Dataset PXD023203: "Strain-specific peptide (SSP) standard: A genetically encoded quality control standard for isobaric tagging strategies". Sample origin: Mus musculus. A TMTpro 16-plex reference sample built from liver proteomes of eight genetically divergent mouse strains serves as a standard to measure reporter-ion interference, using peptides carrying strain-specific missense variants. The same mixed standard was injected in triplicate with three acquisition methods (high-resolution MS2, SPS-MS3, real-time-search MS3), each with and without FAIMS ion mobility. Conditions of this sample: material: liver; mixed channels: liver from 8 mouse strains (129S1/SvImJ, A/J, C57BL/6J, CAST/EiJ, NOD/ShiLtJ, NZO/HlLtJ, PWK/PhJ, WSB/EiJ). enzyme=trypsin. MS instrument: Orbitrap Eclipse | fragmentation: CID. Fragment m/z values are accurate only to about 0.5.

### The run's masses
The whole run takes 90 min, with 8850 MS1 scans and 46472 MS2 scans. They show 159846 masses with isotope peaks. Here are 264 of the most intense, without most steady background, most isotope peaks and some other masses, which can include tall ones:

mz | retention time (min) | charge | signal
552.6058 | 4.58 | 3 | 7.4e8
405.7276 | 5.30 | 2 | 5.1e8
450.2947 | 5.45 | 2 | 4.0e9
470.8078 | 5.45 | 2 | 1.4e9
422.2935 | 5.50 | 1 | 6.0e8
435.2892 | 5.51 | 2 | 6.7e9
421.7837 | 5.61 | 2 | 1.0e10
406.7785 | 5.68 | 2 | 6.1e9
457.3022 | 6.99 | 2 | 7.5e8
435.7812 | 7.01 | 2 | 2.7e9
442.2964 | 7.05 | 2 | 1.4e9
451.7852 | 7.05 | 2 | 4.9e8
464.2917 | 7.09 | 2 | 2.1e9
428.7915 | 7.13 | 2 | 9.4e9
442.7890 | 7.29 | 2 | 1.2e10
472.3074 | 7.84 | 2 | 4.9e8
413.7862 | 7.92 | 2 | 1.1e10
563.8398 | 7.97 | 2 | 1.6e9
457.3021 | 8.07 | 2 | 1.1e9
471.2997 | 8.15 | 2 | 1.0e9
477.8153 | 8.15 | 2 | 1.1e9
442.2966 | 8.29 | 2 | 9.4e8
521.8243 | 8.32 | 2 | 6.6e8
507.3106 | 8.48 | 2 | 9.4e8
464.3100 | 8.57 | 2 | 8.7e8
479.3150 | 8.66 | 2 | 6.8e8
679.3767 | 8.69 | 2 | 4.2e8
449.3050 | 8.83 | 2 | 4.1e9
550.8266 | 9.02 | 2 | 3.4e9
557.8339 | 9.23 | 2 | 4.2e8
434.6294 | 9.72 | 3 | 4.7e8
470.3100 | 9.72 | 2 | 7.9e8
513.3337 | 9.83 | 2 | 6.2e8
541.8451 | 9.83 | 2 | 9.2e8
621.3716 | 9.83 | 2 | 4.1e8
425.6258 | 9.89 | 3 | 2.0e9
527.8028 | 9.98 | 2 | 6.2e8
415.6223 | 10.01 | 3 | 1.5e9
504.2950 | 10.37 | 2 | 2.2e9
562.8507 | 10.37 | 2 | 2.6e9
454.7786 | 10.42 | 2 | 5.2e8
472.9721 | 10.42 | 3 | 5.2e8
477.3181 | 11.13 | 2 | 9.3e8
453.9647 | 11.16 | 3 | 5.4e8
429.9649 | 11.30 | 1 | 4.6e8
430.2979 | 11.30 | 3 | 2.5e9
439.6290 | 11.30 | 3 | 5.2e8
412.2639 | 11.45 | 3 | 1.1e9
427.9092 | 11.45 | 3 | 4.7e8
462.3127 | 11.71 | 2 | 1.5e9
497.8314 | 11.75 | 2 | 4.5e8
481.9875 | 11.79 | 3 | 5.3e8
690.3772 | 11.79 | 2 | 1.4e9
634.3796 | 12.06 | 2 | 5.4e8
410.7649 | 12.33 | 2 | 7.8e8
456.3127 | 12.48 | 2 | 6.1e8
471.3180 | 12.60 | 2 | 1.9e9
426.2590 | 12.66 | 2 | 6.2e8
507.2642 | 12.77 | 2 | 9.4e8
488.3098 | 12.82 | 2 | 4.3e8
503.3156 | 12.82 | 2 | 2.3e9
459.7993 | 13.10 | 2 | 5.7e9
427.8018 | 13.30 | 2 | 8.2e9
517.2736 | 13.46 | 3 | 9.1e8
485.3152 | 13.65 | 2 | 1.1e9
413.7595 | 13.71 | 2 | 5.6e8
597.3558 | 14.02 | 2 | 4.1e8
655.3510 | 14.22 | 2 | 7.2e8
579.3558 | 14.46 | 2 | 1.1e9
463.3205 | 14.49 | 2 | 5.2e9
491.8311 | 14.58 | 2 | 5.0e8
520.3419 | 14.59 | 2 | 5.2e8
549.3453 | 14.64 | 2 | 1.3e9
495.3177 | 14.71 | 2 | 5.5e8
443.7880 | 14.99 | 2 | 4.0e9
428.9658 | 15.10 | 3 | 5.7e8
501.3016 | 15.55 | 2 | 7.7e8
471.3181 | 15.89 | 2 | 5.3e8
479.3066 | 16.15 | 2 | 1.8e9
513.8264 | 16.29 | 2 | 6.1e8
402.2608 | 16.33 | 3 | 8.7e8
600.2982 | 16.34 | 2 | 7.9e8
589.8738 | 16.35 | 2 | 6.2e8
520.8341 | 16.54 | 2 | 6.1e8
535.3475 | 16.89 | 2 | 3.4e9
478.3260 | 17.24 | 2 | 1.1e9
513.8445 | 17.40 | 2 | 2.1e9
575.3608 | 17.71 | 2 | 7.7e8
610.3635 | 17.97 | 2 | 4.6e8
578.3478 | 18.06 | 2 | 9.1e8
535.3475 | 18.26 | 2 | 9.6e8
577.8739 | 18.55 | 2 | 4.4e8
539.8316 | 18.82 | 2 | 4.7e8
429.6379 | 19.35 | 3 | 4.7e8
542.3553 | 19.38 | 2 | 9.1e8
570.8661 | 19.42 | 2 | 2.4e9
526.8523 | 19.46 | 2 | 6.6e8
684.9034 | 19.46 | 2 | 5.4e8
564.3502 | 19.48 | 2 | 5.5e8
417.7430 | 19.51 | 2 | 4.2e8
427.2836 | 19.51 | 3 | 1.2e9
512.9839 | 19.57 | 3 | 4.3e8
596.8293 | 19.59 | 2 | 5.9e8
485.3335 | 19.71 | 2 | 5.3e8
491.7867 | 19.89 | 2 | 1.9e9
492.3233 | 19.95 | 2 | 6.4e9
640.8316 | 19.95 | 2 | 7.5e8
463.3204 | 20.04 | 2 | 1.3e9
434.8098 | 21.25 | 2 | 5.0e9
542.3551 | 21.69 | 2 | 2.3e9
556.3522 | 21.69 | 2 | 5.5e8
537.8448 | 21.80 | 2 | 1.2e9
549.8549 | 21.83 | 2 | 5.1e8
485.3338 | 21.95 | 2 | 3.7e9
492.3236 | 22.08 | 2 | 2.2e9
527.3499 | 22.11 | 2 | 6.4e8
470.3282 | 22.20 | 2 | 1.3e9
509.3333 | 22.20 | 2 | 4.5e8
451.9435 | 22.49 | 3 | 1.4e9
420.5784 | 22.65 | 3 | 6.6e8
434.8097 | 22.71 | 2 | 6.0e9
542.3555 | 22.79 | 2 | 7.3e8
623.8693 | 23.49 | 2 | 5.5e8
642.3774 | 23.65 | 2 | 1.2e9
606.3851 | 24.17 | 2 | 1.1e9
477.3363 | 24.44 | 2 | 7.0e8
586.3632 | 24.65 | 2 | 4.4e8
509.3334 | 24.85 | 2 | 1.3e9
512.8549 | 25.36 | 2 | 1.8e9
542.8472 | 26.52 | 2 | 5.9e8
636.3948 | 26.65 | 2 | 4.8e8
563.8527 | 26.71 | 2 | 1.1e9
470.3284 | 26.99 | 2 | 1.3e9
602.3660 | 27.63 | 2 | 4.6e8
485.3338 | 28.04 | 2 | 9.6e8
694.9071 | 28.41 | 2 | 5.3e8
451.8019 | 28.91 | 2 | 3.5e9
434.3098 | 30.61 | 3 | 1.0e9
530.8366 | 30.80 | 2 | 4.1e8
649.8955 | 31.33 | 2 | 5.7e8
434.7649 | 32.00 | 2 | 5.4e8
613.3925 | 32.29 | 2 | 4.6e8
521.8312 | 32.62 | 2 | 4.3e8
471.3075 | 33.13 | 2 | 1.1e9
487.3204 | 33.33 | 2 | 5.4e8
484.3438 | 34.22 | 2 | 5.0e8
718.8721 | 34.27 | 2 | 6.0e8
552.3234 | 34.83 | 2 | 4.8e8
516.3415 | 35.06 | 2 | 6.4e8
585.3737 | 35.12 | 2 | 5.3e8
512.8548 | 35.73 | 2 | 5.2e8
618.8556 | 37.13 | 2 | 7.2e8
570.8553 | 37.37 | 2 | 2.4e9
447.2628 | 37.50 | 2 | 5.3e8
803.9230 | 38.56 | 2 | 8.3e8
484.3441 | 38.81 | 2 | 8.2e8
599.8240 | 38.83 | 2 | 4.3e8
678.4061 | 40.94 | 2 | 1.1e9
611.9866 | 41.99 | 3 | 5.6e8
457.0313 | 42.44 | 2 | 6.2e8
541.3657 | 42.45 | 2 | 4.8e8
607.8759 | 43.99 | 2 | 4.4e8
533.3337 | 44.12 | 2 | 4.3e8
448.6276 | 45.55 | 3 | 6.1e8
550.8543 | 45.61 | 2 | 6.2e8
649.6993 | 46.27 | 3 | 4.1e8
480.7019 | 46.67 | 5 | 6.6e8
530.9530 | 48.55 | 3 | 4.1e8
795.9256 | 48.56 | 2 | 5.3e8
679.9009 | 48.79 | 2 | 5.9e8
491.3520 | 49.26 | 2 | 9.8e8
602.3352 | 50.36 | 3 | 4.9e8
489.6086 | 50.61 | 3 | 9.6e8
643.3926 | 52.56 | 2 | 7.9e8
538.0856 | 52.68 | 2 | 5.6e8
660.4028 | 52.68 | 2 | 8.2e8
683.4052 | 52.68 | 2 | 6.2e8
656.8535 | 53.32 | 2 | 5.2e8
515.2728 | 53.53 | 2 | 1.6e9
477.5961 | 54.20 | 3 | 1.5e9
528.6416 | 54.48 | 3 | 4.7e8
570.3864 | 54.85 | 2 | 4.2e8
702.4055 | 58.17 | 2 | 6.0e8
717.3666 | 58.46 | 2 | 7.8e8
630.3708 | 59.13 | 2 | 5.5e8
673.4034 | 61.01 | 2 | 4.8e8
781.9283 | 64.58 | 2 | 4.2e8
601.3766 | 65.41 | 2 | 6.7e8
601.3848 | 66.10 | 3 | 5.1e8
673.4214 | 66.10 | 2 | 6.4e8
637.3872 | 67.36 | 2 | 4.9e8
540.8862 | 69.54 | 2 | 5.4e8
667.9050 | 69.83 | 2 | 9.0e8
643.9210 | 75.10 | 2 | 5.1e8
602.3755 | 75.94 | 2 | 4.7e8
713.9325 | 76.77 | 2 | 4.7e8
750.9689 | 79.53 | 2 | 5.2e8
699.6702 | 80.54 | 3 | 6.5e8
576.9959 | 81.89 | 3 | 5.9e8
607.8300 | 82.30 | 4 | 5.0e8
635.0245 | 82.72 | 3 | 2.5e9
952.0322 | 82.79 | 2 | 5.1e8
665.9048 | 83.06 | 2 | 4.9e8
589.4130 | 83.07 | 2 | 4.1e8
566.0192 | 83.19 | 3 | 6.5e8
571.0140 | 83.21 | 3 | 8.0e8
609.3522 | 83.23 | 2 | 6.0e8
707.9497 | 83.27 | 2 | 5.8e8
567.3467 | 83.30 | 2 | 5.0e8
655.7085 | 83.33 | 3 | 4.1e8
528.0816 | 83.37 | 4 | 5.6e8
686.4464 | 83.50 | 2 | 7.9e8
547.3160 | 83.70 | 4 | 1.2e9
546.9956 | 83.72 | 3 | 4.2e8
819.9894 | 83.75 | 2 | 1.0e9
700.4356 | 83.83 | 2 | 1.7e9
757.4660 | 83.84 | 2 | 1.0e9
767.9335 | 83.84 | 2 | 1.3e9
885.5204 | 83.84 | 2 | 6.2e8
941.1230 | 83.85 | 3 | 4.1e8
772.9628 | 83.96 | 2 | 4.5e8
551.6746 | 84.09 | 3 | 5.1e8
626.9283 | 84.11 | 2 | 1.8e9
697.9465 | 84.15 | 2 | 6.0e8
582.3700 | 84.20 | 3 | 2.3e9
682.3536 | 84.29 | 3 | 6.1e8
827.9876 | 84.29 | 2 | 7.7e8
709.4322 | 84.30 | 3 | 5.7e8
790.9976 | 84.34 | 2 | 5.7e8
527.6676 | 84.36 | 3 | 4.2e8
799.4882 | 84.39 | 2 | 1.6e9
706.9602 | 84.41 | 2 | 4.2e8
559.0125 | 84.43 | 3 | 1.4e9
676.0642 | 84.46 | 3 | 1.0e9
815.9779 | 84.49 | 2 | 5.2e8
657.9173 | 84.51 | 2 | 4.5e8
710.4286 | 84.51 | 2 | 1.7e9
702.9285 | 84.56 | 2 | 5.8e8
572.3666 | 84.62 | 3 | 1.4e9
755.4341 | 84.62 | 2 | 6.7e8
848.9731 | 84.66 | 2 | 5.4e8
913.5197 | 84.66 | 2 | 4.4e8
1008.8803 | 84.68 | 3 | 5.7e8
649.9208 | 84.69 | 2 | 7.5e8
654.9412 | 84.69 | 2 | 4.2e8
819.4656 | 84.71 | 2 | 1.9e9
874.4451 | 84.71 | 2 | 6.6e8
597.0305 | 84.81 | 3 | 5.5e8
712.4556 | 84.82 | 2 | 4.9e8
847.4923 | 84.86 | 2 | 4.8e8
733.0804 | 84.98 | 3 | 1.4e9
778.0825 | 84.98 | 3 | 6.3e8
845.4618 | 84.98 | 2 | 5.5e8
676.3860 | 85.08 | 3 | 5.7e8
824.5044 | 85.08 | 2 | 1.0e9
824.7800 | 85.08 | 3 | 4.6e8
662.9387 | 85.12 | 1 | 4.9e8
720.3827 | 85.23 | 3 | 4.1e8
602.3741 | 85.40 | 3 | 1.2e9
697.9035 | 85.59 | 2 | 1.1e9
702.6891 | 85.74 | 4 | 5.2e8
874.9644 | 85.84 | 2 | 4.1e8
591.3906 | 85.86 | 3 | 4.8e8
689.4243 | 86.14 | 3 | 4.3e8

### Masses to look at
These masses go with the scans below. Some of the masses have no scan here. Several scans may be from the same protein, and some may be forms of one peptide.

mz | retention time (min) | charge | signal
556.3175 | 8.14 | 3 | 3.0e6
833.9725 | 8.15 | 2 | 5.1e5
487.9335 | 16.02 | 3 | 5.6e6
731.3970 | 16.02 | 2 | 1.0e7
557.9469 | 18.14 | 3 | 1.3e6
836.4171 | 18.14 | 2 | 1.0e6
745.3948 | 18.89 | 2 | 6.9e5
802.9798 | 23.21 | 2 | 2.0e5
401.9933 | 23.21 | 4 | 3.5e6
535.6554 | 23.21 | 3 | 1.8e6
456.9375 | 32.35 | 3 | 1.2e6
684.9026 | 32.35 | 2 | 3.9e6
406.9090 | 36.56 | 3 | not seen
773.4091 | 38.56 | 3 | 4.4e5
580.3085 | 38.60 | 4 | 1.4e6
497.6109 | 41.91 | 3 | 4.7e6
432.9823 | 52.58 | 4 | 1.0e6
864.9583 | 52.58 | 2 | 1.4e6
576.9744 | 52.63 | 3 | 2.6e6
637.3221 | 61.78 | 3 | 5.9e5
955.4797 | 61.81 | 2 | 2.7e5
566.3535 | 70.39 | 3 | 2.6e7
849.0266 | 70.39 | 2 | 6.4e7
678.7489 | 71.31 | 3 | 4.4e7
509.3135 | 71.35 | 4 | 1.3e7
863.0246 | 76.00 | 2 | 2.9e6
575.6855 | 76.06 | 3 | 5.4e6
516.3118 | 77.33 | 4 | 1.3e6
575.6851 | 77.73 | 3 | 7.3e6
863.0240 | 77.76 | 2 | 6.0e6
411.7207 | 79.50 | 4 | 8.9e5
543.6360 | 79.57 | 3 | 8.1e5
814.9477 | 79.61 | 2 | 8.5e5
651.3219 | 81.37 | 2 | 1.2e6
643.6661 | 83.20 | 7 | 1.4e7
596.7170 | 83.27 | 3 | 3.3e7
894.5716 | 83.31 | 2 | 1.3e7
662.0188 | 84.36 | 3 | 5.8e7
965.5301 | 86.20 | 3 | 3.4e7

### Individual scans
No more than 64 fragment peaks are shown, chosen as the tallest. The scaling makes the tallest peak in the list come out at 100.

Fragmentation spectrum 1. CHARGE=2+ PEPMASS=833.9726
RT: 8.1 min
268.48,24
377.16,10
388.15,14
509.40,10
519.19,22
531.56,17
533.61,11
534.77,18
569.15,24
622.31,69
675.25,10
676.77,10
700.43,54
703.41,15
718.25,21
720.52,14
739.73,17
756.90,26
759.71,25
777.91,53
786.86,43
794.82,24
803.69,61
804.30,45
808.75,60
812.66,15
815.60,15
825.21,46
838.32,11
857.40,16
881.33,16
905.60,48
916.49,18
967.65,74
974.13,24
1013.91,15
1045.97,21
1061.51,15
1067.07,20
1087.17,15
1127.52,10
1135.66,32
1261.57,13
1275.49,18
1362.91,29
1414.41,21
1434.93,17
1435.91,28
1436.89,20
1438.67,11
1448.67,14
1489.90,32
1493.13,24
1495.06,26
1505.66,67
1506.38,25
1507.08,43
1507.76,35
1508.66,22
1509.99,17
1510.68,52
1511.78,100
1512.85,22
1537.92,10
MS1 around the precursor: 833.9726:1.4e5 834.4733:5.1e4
Peak annotations:
700.43 y7
825.21 prec-18(2+)
967.65 b3
1135.66 b5
1261.57 y9
1435.91 b8
1436.89 b8+i
Best candidate: (+304.21)-TK(+304.21)EPAGENGR, probability 0.98

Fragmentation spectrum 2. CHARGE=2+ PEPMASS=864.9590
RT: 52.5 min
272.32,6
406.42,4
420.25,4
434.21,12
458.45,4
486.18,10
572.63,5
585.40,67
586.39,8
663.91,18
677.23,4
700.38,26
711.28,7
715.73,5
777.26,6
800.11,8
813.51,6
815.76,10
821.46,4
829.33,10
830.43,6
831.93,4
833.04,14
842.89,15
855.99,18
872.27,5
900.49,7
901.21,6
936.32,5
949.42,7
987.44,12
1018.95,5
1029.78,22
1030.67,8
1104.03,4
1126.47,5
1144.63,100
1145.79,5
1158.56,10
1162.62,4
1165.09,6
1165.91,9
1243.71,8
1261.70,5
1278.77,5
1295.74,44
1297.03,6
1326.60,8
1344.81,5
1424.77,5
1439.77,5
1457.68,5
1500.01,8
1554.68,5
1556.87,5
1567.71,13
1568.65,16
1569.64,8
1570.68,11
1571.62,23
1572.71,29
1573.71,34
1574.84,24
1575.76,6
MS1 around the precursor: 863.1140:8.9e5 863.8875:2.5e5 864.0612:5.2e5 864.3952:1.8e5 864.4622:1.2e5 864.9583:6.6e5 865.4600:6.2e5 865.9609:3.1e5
Peak annotations:
272.32 y2
406.42 a1
434.21 b1
486.18 y4
585.40 y5
586.39 y5+i
700.38 b3 or y6
813.51 y7
829.33 b4
830.43 b4+i
855.99 prec-18(2+)
900.49 y8
1029.78 y9 or b6
1126.47 b7-18
1144.63 b7
1145.79 b7+i
1158.56 y10
1243.71 b8
1278.77 y11-17
1295.74 y11
1326.60 b9-18
1344.81 b9
1439.77 b10-18
1457.68 b10
1554.68 b11
Best candidate: (+304.21)-EHEESLDVTIPR, probability 0.99

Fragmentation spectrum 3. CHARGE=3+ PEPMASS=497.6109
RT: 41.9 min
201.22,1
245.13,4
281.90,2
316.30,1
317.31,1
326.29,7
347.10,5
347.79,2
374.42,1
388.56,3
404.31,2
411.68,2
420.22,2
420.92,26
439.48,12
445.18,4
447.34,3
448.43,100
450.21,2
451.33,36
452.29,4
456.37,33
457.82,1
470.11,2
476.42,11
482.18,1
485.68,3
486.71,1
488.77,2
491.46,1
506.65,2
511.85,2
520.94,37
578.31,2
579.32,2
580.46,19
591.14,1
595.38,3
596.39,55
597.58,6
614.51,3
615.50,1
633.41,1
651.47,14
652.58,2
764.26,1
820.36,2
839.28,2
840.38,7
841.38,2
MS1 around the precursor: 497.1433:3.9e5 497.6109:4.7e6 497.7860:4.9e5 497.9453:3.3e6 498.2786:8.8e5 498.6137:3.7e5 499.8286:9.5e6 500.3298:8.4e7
Peak annotations:
326.29 y3(2+)
420.92 b5(2+)
439.48 y5-18(2+)
447.34 b6-18(2+)
448.43 y5(2+)
451.33 y1
452.29 y1+i
456.37 b6(2+)
511.85 b7-18(2+)
520.94 b7(2+)
578.31 b3-18
580.46 y2
596.39 b3
597.58 b3+i
651.47 y3
652.58 y3+i
840.38 b5
841.38 b5+i
Best candidate: (+304.21)-GSFPM(+15.99)AEK(+304.21), probability 0.75; alternatively (+304.21)-FQAEMEK(+304.21), probability 0.15
More than one peptide fits the precursor and some of the fragments.

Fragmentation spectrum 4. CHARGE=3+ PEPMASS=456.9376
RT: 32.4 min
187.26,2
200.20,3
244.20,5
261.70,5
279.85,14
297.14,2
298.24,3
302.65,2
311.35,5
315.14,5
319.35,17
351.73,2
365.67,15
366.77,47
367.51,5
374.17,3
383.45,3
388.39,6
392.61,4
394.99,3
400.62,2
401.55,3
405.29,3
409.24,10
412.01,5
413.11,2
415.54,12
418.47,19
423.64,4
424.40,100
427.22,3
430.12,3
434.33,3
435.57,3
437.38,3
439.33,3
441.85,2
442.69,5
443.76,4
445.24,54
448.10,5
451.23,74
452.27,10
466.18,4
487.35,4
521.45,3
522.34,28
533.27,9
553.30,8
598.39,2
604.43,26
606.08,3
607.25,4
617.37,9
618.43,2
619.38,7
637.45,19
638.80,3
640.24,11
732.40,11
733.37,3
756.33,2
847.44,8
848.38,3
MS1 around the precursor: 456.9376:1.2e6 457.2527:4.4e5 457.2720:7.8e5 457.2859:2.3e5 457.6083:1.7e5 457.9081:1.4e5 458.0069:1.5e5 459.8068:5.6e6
Peak annotations:
319.35 y3(2+)
366.77 b4(2+)
415.54 b5-18(2+)
418.47 b1 or y5(2+)
424.40 b5(2+)
522.34 y2
533.27 b2
604.43 b3
619.38 y3-18
637.45 y3
732.40 b4
733.37 b4+i
847.44 b5
848.38 b5+i
Best candidate: (+304.21)-IS(+27.99)AQDAK(+304.21), probability 0.90

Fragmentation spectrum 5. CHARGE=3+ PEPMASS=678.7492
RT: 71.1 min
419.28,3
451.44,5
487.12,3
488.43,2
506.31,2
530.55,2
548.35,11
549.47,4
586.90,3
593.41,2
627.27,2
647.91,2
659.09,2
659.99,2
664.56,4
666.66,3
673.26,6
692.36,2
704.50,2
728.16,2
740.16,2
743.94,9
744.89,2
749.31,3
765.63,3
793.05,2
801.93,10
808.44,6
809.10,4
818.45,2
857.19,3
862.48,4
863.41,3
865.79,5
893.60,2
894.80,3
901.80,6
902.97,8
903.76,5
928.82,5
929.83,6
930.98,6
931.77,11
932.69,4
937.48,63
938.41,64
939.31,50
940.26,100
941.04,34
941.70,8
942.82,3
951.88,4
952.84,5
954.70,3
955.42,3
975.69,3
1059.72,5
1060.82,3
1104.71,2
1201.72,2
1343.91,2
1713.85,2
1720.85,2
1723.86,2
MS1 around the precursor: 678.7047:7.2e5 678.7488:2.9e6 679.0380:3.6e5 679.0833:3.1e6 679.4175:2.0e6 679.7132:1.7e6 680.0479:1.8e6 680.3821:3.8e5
Peak annotations:
419.28 b1
451.44 y1
548.35 y2
549.47 y2+i
586.90 y7(2+)
593.41 b3
664.56 a4
692.36 b4
743.94 b11(2+)
749.31 b5
808.44 y12(2+)
862.48 b6
931.77 y5
932.69 y5+i
975.69 b7
1059.72 y6
1060.82 y6+i
Best candidate: (+304.21)-NSSVGLIQLNRPK(+304.21), probability 0.90

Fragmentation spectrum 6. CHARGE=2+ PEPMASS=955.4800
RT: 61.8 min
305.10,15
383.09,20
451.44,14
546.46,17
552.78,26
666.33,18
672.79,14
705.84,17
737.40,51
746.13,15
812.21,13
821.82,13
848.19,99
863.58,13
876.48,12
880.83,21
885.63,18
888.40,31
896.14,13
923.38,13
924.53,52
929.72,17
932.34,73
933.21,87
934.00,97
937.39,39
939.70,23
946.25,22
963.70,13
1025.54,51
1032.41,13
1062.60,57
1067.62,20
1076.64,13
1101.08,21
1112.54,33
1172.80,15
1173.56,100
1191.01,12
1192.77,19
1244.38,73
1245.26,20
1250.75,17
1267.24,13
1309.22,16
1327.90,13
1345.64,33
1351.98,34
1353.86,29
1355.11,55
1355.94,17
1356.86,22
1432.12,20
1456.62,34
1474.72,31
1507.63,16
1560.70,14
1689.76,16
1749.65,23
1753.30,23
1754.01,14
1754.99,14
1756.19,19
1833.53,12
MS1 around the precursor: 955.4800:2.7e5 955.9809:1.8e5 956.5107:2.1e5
Peak annotations:
546.46 y4
666.33 b3
737.40 b4
1062.60 b7
1076.64 y9
1173.56 y10
1250.75 b9
1345.64 y12
1474.72 y13
Best candidate: (+304.21)-METAPIDTSNIEER, probability 0.99

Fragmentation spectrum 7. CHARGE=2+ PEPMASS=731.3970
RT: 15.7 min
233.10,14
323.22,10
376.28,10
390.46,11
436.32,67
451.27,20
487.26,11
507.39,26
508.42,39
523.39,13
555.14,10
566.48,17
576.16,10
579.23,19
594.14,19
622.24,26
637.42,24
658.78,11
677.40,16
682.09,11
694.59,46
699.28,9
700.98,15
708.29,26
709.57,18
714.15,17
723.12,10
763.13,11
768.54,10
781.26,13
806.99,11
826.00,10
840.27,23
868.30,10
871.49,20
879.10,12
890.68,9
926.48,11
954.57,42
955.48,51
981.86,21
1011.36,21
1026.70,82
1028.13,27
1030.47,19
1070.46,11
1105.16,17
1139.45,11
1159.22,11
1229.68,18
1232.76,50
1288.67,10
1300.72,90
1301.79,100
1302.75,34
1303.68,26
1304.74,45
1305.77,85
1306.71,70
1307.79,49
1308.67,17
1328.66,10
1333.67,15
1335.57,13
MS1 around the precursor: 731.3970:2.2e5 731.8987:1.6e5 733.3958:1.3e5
Peak annotations:
436.32 b1
451.27 y1
507.39 b2
508.42 y2
566.48 a3
637.42 y3
677.40 y4-17
694.59 y4
768.54 b5
781.26 y5
868.30 y6
954.57 b7
955.48 y7
1011.36 b8
1026.70 y8
Best candidate: (+304.21)-MASSSGEGK(+304.21), probability 0.99

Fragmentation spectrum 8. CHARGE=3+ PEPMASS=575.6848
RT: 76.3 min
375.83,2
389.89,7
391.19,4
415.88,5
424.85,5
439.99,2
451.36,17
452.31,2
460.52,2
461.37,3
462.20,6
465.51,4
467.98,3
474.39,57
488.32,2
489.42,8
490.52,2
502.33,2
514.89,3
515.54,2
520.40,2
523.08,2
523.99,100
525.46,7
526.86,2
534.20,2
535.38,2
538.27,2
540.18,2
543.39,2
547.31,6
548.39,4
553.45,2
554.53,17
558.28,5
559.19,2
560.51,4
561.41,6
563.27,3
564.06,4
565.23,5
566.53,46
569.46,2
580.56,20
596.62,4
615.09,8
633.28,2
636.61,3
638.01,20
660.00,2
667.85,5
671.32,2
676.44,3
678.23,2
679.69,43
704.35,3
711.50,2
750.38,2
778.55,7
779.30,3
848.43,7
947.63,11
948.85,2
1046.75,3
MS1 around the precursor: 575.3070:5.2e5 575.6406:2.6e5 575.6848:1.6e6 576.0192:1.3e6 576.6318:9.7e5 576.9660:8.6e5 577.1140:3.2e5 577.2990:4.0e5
Peak annotations:
424.85 b6(2+)
451.36 y1
452.31 y1+i
461.37 a2
467.98 y6(2+)
474.39 b7(2+)
489.42 b2
490.52 b2+i
523.99 b8(2+)
566.53 y2
580.56 b9(2+)
638.01 b10(2+)
679.69 y3
778.55 y4
947.63 b7
1046.75 b8
Best candidate: (+304.21)-AISQSGVVIS(+27.99)K(+304.21), probability 0.90

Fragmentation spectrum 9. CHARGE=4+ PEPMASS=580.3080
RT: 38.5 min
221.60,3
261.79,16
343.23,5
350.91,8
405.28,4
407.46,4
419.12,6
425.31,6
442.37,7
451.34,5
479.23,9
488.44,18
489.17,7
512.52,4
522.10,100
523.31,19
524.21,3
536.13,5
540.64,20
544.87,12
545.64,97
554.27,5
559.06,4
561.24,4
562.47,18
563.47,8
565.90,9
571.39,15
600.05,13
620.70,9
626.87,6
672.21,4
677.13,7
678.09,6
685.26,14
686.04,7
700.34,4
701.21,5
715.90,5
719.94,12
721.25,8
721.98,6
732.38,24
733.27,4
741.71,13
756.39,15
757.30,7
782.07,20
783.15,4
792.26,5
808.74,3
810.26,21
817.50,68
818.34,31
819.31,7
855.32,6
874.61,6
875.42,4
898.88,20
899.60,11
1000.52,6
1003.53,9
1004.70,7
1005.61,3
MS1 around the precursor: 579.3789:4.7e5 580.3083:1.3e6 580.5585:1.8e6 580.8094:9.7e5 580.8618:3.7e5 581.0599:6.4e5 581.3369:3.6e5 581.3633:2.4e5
Peak annotations:
261.79 y4(2+)
350.91 b3(2+)
425.31 y3
442.37 b1
522.10 y4
545.64 b11(3+)
571.39 b2
685.26 y5
700.34 b3
732.38 b9(2+) or y12-18(2+)
741.71 y12(2+)
756.39 y6
757.30 y6+i
782.07 b10(2+)
810.26 y13(2+)
817.50 b11(2+)
855.32 y7
874.61 y14(2+)
898.88 b12(2+)
Best candidate: (+304.21)-HEEHERPPFVAYPHLR, probability 0.99

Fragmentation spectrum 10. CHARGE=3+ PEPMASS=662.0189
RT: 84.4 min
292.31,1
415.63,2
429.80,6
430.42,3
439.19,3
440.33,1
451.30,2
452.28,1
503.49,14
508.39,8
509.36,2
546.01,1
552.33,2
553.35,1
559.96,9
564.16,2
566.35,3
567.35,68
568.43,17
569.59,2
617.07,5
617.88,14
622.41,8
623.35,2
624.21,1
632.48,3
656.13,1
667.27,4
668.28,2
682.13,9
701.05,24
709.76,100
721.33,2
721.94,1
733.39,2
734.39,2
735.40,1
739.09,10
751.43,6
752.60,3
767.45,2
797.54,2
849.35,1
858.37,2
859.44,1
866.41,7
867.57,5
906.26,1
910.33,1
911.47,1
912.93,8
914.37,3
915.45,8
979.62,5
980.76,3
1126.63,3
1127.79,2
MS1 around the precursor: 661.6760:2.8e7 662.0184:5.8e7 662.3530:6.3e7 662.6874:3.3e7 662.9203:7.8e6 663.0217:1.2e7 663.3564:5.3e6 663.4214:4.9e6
Peak annotations:
429.80 b5(2+)
451.30 y1
503.49 b6(2+)
508.39 y2
509.36 y2+i
559.96 b7(2+)
567.35 b2
568.43 b2+i
622.41 y3
632.48 y8(2+)
682.13 b9(2+)
701.05 y10-17(2+)
709.76 y10(2+)
734.39 y4-17
735.40 y4-17+i
739.09 b10(2+)
751.43 y4
752.60 y4+i
858.37 b5
859.44 b5+i
866.41 y5
867.57 y5+i
979.62 y6
980.76 y6+i
1126.63 y7
1127.79 y7+i
Best candidate: (+304.21)-FDPGHFLDENGK(+304.21), probability 0.99

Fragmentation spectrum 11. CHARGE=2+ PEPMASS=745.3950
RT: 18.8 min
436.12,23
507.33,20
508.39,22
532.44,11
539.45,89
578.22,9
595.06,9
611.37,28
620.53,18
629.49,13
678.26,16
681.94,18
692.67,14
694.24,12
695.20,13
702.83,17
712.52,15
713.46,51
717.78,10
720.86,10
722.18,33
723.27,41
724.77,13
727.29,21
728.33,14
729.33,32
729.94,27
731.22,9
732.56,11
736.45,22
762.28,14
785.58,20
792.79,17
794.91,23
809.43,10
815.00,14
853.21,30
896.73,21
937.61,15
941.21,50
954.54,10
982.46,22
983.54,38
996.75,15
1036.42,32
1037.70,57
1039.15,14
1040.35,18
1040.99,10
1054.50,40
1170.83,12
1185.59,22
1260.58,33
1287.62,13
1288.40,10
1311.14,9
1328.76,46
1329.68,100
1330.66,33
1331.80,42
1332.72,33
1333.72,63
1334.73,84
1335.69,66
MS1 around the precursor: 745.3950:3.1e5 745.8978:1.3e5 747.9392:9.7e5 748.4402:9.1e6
Against scan 7, the neutral mass is about 28.00 Da heavier. The peaks in common include that scan's b1, b2, y2 and y4. Shifted by that mass: scan 7's b7 to 982.46, y5 to 809.43, y7 to 983.54, y8 to 1054.50.
Peak annotations:
436.12 b1
507.33 b2
508.39 y2
694.24 y4
736.45 prec-18(2+)
809.43 y5
853.21 b6
982.46 b7
983.54 y7
1054.50 y8
Best candidate: (+304.21)-MASSS(+27.99)GEGK(+304.21), probability 0.80; alternatively (+304.21)-MASS(+27.99)SGEGK(+304.21), probability 0.05; alternatively anything else, probability 0.15
The site of the modification is ambiguous.

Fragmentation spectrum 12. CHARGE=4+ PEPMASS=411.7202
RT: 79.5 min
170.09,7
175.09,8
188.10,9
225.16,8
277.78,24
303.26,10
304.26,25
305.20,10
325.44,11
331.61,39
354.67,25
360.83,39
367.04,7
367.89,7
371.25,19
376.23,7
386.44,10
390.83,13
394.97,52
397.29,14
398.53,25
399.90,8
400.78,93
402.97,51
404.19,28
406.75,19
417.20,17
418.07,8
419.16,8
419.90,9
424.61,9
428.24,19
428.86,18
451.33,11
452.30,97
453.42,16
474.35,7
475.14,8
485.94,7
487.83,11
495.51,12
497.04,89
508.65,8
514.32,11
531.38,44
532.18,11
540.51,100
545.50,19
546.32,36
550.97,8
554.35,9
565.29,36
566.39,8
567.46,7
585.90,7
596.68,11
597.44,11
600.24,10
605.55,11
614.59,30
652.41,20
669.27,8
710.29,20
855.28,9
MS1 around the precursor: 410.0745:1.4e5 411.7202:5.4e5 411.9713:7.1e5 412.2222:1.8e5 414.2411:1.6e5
Peak annotations:
175.09 y1
277.78 y4(2+)
304.26 y2
331.61 y7(3+)
360.83 y8(3+)
417.20 y3
428.24 y6(2+)
452.30 b1
453.42 b1+i
497.04 y7(2+)
540.51 y8(2+)
554.35 y4
565.29 b2
566.39 b2+i
596.68 y9(2+)
605.55 b7-18(2+)
614.59 b7(2+)
652.41 b3
669.27 y5
855.28 y6
Best candidate: (+304.21)-FLSHWDHIT(+27.99)R, probability 0.90

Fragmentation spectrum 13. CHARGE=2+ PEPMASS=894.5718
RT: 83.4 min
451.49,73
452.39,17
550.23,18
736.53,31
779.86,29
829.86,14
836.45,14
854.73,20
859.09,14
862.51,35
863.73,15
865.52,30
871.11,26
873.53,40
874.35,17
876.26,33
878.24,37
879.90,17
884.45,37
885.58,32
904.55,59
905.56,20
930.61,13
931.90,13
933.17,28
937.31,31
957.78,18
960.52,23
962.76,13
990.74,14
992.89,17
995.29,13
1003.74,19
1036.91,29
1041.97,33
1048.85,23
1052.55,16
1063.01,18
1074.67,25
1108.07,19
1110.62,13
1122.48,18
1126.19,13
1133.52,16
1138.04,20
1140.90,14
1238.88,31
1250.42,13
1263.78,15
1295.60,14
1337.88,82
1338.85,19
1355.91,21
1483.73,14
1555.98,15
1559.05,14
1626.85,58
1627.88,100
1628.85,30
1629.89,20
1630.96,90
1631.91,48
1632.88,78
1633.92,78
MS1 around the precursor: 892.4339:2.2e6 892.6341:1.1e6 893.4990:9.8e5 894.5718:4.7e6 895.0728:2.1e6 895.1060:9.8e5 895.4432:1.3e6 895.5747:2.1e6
Peak annotations:
451.49 y1
550.23 y2
736.53 y3
884.45 b2
904.55 y5
905.56 y5+i
1052.55 b4
1238.88 b5
1337.88 b6
1338.85 b6+i
Best candidate: (+304.21)-FK(+304.21)PAWVK(+304.21), probability 0.95

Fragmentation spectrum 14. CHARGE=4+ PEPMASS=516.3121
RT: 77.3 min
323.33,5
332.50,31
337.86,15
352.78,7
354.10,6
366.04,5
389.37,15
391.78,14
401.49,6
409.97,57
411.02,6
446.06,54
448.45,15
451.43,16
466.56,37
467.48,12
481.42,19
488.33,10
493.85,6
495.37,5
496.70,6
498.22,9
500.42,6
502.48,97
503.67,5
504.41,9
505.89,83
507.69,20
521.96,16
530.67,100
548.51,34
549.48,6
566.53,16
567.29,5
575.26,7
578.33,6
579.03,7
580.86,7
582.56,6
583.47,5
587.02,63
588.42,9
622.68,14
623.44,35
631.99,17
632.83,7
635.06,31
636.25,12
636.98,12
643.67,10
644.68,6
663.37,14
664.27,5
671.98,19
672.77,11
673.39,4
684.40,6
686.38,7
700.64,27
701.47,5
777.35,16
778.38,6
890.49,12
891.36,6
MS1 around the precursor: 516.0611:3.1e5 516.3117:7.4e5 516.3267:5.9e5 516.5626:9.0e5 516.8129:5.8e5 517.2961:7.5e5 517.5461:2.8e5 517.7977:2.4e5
Relative to scan 5, this peptide measures about 27.99 Da heavier. Recurring here: that scan's y1, y2 and y7(2+). Shifted by that mass: scan 5's b5 to 777.35, b6 to 890.49.
Peak annotations:
391.78 y7(3+)
409.97 y4(2+)
446.06 b6(2+)
448.45 y9(3+)
451.43 y1
466.56 y5(2+)
488.33 b2-18
502.48 b7(2+)
530.67 y6(2+)
548.51 y2
549.48 y2+i
566.53 b8(2+)
587.02 y7(2+)
643.67 y8(2+)
671.98 y9(2+)
777.35 b5
778.38 b5+i
890.49 b6
891.36 b6+i
Best candidate: (+304.21)-NSS(+27.99)VGLIQLNRPK(+304.21), probability 0.60; alternatively (+304.21)-NS(+27.99)SVGLIQLNRPK(+304.21), probability 0.25; alternatively anything else, probability 0.15
The site of the modification is ambiguous.

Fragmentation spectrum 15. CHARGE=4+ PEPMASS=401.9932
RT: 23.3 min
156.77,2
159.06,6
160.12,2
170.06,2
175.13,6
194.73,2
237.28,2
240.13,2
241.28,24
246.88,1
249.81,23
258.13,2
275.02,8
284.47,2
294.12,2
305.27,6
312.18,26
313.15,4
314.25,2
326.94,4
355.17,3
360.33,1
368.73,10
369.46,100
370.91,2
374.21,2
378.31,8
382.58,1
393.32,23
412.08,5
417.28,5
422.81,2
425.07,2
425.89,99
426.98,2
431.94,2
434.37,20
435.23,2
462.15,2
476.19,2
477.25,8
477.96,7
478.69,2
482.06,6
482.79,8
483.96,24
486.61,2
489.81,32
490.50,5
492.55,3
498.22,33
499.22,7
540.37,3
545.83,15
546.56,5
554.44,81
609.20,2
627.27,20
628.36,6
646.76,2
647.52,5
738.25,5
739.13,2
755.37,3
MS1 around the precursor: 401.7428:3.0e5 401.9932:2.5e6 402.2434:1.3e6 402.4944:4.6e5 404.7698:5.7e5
Peak annotations:
159.06 Imm-W
175.13 y1
249.81 y3(2+)
312.18 y2
369.46 b1(2+)
378.31 y5(2+)
425.89 b2(2+)
489.81 b3(2+)
498.22 y3
499.22 y3+i
545.83 b4-17(2+) or b4-18(2+)
554.44 b4(2+)
627.27 y4
628.36 y4+i
647.52 b5(2+)
755.37 y5
Best candidate: (+304.21)-K(+304.21)IQEWHR, probability 0.99

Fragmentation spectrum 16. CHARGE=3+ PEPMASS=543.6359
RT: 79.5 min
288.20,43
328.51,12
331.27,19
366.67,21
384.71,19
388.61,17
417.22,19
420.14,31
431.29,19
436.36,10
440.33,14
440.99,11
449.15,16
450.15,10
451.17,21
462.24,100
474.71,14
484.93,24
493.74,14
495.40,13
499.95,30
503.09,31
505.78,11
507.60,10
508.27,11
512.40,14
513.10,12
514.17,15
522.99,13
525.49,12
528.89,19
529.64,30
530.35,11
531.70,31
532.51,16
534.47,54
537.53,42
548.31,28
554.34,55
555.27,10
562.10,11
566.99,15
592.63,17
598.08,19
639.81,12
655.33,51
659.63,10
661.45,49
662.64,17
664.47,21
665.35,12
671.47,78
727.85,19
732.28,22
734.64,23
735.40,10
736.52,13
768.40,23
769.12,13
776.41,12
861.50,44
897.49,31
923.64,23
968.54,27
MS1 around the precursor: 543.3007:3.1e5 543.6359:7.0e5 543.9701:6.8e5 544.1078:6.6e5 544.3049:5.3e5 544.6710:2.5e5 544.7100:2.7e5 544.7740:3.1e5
Peak annotations:
288.20 y2
384.71 y6(2+)
417.22 y3
420.14 b1
431.29 b5(2+)
484.93 y8(2+)
548.31 b2
554.34 y4
555.27 y4+i
655.33 y5
661.45 b3
662.64 b3+i
671.47 b9(2+)
727.85 b10(2+)
768.40 y6
861.50 b5
897.49 y7
968.54 y8
Best candidate: (+304.21)-DQIAELTHELR, probability 0.99

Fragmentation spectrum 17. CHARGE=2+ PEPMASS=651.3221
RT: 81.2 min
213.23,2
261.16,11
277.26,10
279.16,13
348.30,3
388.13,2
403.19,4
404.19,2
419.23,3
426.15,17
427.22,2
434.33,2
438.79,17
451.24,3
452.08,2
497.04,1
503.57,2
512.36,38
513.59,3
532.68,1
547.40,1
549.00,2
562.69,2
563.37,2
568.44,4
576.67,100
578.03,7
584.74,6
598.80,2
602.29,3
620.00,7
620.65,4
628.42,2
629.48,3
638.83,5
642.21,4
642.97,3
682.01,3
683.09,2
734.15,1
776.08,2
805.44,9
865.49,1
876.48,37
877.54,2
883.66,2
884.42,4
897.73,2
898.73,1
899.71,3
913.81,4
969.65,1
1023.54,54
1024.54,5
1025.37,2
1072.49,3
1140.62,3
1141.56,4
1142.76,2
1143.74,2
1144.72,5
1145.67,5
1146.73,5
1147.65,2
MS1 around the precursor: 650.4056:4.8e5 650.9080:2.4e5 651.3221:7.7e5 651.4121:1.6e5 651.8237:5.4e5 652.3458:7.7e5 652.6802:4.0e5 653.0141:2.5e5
Peak annotations:
261.16 y2-18
279.16 y2
426.15 y3
427.22 y3+i
434.33 b1
602.29 b3-18
805.44 b5
876.48 b6
877.54 b6+i
1023.54 b7
1024.54 b7+i
Best candidate: (+304.21)-ESVNAAFEM, probability 0.99

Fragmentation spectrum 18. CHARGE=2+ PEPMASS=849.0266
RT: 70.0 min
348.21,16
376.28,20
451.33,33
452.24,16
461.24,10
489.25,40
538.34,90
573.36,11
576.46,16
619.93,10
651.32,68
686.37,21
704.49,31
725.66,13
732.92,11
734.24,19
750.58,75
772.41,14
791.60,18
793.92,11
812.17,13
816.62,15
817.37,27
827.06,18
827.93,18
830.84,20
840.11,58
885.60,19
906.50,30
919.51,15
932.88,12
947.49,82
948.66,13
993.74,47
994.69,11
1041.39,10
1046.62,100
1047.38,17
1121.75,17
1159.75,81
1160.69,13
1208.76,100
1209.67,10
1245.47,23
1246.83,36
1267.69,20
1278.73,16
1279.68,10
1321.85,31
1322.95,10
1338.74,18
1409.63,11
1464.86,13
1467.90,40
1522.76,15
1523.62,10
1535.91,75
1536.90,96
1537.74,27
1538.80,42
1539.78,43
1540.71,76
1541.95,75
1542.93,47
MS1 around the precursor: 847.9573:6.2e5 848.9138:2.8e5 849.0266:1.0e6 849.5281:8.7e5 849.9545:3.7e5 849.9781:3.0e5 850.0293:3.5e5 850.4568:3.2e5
Relative to scan 8, the neutral mass is about 27.99 Da lighter. The peaks in common include that scan's b2, b7, b8 and y1. Shifted by that mass: that scan's y2 to 538.34, y3 to 651.32, y4 to 750.58.
Peak annotations:
348.21 a1
376.28 b1
451.33 y1
461.24 a2
489.25 b2
538.34 y2
576.46 b3
651.32 y3
686.37 b4-18
704.49 b4
750.58 y4
791.60 b5
840.11 prec-18(2+)
906.50 y6
947.49 b7
948.66 b7+i
993.74 y7
994.69 y7+i
1046.62 b8
1121.75 y8
1159.75 b9
1160.69 b9+i
1208.76 y9
1209.67 y9+i
1246.83 b10
1321.85 y10
1322.95 y10+i
Best candidate: (+304.21)-AISQSGVVISK(+304.21), probability 0.99

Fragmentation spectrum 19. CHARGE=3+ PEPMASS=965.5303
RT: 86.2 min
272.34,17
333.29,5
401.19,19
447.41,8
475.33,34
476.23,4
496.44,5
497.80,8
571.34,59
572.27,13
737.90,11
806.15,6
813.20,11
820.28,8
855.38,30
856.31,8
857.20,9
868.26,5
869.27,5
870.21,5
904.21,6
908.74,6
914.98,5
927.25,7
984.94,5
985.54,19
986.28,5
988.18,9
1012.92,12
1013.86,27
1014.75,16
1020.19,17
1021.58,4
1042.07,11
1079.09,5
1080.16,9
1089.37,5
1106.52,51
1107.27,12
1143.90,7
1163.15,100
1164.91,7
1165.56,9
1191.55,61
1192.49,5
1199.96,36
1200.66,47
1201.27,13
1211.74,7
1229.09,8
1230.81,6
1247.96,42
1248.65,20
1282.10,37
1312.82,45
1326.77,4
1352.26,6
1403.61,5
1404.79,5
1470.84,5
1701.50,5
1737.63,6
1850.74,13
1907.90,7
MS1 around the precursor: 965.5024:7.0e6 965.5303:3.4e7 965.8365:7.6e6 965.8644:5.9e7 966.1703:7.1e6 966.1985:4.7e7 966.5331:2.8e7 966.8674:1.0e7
Peak annotations:
272.34 y2
401.19 y3
447.41 a2
475.33 b2
476.23 b2+i
571.34 y5
813.20 y7
855.38 b5
856.31 b5+i
984.94 b14(2+)
1042.07 b15(2+)
1089.37 y9
1106.52 b16(2+)
1165.56 a8
1191.55 b18(2+)
1200.66 y10-17
1247.96 b19(2+)
Best candidate: (+304.21)-GLPPWPQLNQLEQYLEIGLEPR, probability 0.90

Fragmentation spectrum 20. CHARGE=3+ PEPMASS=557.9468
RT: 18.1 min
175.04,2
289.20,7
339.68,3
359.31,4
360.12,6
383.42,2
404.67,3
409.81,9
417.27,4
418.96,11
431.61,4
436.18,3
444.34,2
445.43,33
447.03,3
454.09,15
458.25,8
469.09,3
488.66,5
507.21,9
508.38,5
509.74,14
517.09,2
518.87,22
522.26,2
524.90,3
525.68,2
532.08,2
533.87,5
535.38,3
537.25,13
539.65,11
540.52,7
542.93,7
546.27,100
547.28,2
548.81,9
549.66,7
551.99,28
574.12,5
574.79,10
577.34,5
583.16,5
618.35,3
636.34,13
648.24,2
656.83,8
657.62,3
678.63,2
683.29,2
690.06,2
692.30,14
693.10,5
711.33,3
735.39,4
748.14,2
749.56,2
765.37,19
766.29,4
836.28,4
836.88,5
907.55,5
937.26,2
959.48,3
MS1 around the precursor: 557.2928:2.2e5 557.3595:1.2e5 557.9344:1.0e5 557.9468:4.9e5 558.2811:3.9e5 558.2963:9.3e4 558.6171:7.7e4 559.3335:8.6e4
Peak annotations:
175.04 y1
289.20 y2
360.12 y3
409.81 b6-18(2+) or y7-18(2+)
418.96 y7(2+) or b6(2+)
445.43 b7-18(2+)
454.09 b7(2+)
507.21 y4
509.74 b8-18(2+)
518.87 b8(2+)
551.99 prec-18(3+)
577.34 b3
618.35 y5-18
636.34 y5
656.83 b10(2+)
692.30 b11(2+)
735.39 b5
765.37 y6
766.29 y6+i
907.55 b7
Best candidate: (+304.21)-GSQTGTAEEFANR, probability 0.99

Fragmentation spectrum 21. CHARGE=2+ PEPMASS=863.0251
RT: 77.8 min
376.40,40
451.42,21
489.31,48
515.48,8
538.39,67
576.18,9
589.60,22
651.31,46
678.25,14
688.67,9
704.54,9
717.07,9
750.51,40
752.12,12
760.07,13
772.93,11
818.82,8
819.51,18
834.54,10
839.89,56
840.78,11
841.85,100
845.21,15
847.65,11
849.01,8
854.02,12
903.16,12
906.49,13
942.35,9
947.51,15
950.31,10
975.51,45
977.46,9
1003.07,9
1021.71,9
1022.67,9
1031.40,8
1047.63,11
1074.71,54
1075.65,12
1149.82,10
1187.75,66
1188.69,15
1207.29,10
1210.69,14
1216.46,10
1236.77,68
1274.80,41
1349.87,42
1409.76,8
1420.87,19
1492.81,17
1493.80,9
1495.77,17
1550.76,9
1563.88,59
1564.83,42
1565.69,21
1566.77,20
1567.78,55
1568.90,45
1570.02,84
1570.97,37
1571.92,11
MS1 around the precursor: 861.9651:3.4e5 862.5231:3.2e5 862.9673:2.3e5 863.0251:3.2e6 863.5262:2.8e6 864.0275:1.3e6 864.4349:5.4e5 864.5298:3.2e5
Against scan 18, this peptide measures about 28.00 Da heavier. Shared peaks include scan 18's b1, b2, b4, y1, y2, y3 and y4. Moved by the same mass: scan 18's b5 to 819.51, b7 to 975.51, b8 to 1074.71, b9 to 1187.75, b10 to 1274.80.
Peak annotations:
376.40 b1
451.42 y1
489.31 b2
538.39 y2
651.31 y3
704.54 b4
750.51 y4
819.51 b5
854.02 prec-18(2+)
975.51 b7
1021.71 y7
1074.71 b8
1075.65 b8+i
1149.82 y8
1187.75 b9
1188.69 b9+i
1236.77 y9
1274.80 b10
1349.87 y10
Best candidate: (+304.21)-AISQS(+27.99)GVVISK(+304.21), probability 0.90

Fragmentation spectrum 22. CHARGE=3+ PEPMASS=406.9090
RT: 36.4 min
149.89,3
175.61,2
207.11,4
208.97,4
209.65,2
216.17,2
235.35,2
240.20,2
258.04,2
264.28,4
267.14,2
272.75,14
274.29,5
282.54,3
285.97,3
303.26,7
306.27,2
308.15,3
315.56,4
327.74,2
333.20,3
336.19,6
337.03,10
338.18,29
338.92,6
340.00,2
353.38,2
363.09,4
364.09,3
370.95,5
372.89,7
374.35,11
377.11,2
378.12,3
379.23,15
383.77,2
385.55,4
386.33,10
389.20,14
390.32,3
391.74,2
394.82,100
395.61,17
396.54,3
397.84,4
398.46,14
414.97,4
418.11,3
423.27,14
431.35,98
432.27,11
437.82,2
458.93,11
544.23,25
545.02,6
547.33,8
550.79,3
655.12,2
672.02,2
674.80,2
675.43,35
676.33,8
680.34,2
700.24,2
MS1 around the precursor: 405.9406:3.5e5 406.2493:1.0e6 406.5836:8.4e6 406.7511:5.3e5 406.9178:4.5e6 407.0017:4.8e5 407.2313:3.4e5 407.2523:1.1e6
Peak annotations:
272.75 y5(2+)
303.26 y2
337.03 y6(2+)
374.35 y3
394.82 b4(2+)
423.27 b5(2+)
431.35 y4
432.27 y4+i
458.93 b6(2+)
544.23 y5
547.33 b2
675.43 b3
676.33 b3+i
Best candidate: (+304.21)-LEQLGAQR, probability 0.99

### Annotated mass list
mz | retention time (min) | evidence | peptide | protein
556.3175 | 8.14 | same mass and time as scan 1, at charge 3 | (+304.21)-TK(+304.21)EPAGENGR | Por
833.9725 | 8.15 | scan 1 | (+304.21)-TK(+304.21)EPAGENGR | Por
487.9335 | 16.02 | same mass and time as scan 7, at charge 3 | (+304.21)-MASSSGEGK(+304.21) | Por
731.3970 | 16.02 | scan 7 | (+304.21)-MASSSGEGK(+304.21) | Por
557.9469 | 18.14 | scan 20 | (+304.21)-GSQTGTAEEFANR | Por
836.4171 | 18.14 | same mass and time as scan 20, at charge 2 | (+304.21)-GSQTGTAEEFANR | Por
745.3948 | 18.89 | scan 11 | (+304.21)-MASSS(+27.99)GEGK(+304.21) (site uncertain) | Por
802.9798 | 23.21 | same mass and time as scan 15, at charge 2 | (+304.21)-K(+304.21)IQEWHR | Ces3a (or a close relative)
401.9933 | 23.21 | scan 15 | (+304.21)-K(+304.21)IQEWHR | Ces3a (or a close relative)
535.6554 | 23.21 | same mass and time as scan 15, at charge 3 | (+304.21)-K(+304.21)IQEWHR | Ces3a (or a close relative)
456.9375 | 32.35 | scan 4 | (+304.21)-IS(+27.99)AQDAK(+304.21) | Echs1
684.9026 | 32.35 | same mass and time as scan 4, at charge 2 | (+304.21)-IS(+27.99)AQDAK(+304.21) | Echs1
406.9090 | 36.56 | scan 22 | (+304.21)-LEQLGAQR | Por
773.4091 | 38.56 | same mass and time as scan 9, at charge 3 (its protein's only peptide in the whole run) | (+304.21)-HEEHERPPFVAYPHLR | Cox6a1 (rests on one peptide)
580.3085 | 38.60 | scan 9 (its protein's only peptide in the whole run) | (+304.21)-HEEHERPPFVAYPHLR | Cox6a1 (rests on one peptide)
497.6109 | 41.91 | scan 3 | (+304.21)-GSFPM(+15.99)AEK(+304.21) (uncertain) | Cyp2c29, if the peptide is right
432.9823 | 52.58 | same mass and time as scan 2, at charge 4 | (+304.21)-EHEESLDVTIPR | Cyp2c50 (or a close relative)
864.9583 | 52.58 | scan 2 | (+304.21)-EHEESLDVTIPR | Cyp2c50 (or a close relative)
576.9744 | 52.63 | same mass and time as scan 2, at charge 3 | (+304.21)-EHEESLDVTIPR | Cyp2c50 (or a close relative)
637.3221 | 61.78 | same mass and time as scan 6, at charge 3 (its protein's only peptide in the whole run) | (+304.21)-METAPIDTSNIEER | Exosc9 (rests on one peptide)
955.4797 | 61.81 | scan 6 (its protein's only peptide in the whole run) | (+304.21)-METAPIDTSNIEER | Exosc9 (rests on one peptide)
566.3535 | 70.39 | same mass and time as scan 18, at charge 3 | (+304.21)-AISQSGVVISK(+304.21) | Ces3a
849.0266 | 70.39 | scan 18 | (+304.21)-AISQSGVVISK(+304.21) | Ces3a
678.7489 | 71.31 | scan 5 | (+304.21)-NSSVGLIQLNRPK(+304.21) | Echs1
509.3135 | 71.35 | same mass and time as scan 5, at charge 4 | (+304.21)-NSSVGLIQLNRPK(+304.21) | Echs1
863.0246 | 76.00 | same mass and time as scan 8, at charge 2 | (+304.21)-AISQSGVVIS(+27.99)K(+304.21) | Ces3a
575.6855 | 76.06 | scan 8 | (+304.21)-AISQSGVVIS(+27.99)K(+304.21) | Ces3a
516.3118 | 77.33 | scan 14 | (+304.21)-NSS(+27.99)VGLIQLNRPK(+304.21) (site uncertain) | Echs1
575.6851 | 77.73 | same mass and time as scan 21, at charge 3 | (+304.21)-AISQS(+27.99)GVVISK(+304.21) | Ces3a
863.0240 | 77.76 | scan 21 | (+304.21)-AISQS(+27.99)GVVISK(+304.21) | Ces3a
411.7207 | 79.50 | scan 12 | (+304.21)-FLSHWDHIT(+27.99)R | Echs1
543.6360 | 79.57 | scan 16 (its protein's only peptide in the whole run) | (+304.21)-DQIAELTHELR | Evi5 (rests on one peptide)
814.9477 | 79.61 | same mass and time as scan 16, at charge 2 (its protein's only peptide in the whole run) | (+304.21)-DQIAELTHELR | Evi5 (rests on one peptide)
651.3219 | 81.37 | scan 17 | (+304.21)-ESVNAAFEM | Echs1
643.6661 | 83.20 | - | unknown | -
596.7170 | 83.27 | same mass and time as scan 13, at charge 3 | (+304.21)-FK(+304.21)PAWVK(+304.21) | Ces3a (or a close relative)
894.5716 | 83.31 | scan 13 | (+304.21)-FK(+304.21)PAWVK(+304.21) | Ces3a (or a close relative)
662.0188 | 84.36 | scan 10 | (+304.21)-FDPGHFLDENGK(+304.21) | Cyp2c50 (or a close relative)
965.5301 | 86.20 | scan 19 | (+304.21)-GLPPWPQLNQLEQYLEIGLEPR | Ces3a

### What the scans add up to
- Scans 1, 7, 11, 20 and 22: 4 peptides of NADPH--cytochrome P450 reductase (Por, P37040). These scans cover residues 85-97, 192-199, 405-413 and 496-505 of its 678 residues.
- Scans 2 and 10: 2 peptides of Cytochrome P450 2C50 (Cyp2c50, Q91X77). These scans cover residues 250-261 and 407-418 of its 490 residues. Each could also come from a close relative.
- Scans 4, 5, 12, 14 and 17: 4 peptides of Enoyl-CoA hydratase, mitochondrial (Echs1, Q8BH95). These scans cover residues 44-56, 116-125, 198-204 and 242-250 of its 290 residues.
- Scans 8, 13, 15, 18, 19 and 21: 4 peptides of Carboxylesterase 3A (Ces3a, Q63880). These scans cover residues 254-264, 451-457, 513-534 and 554-560 of its 571 residues. 2 of the peptides could also come from a close relative.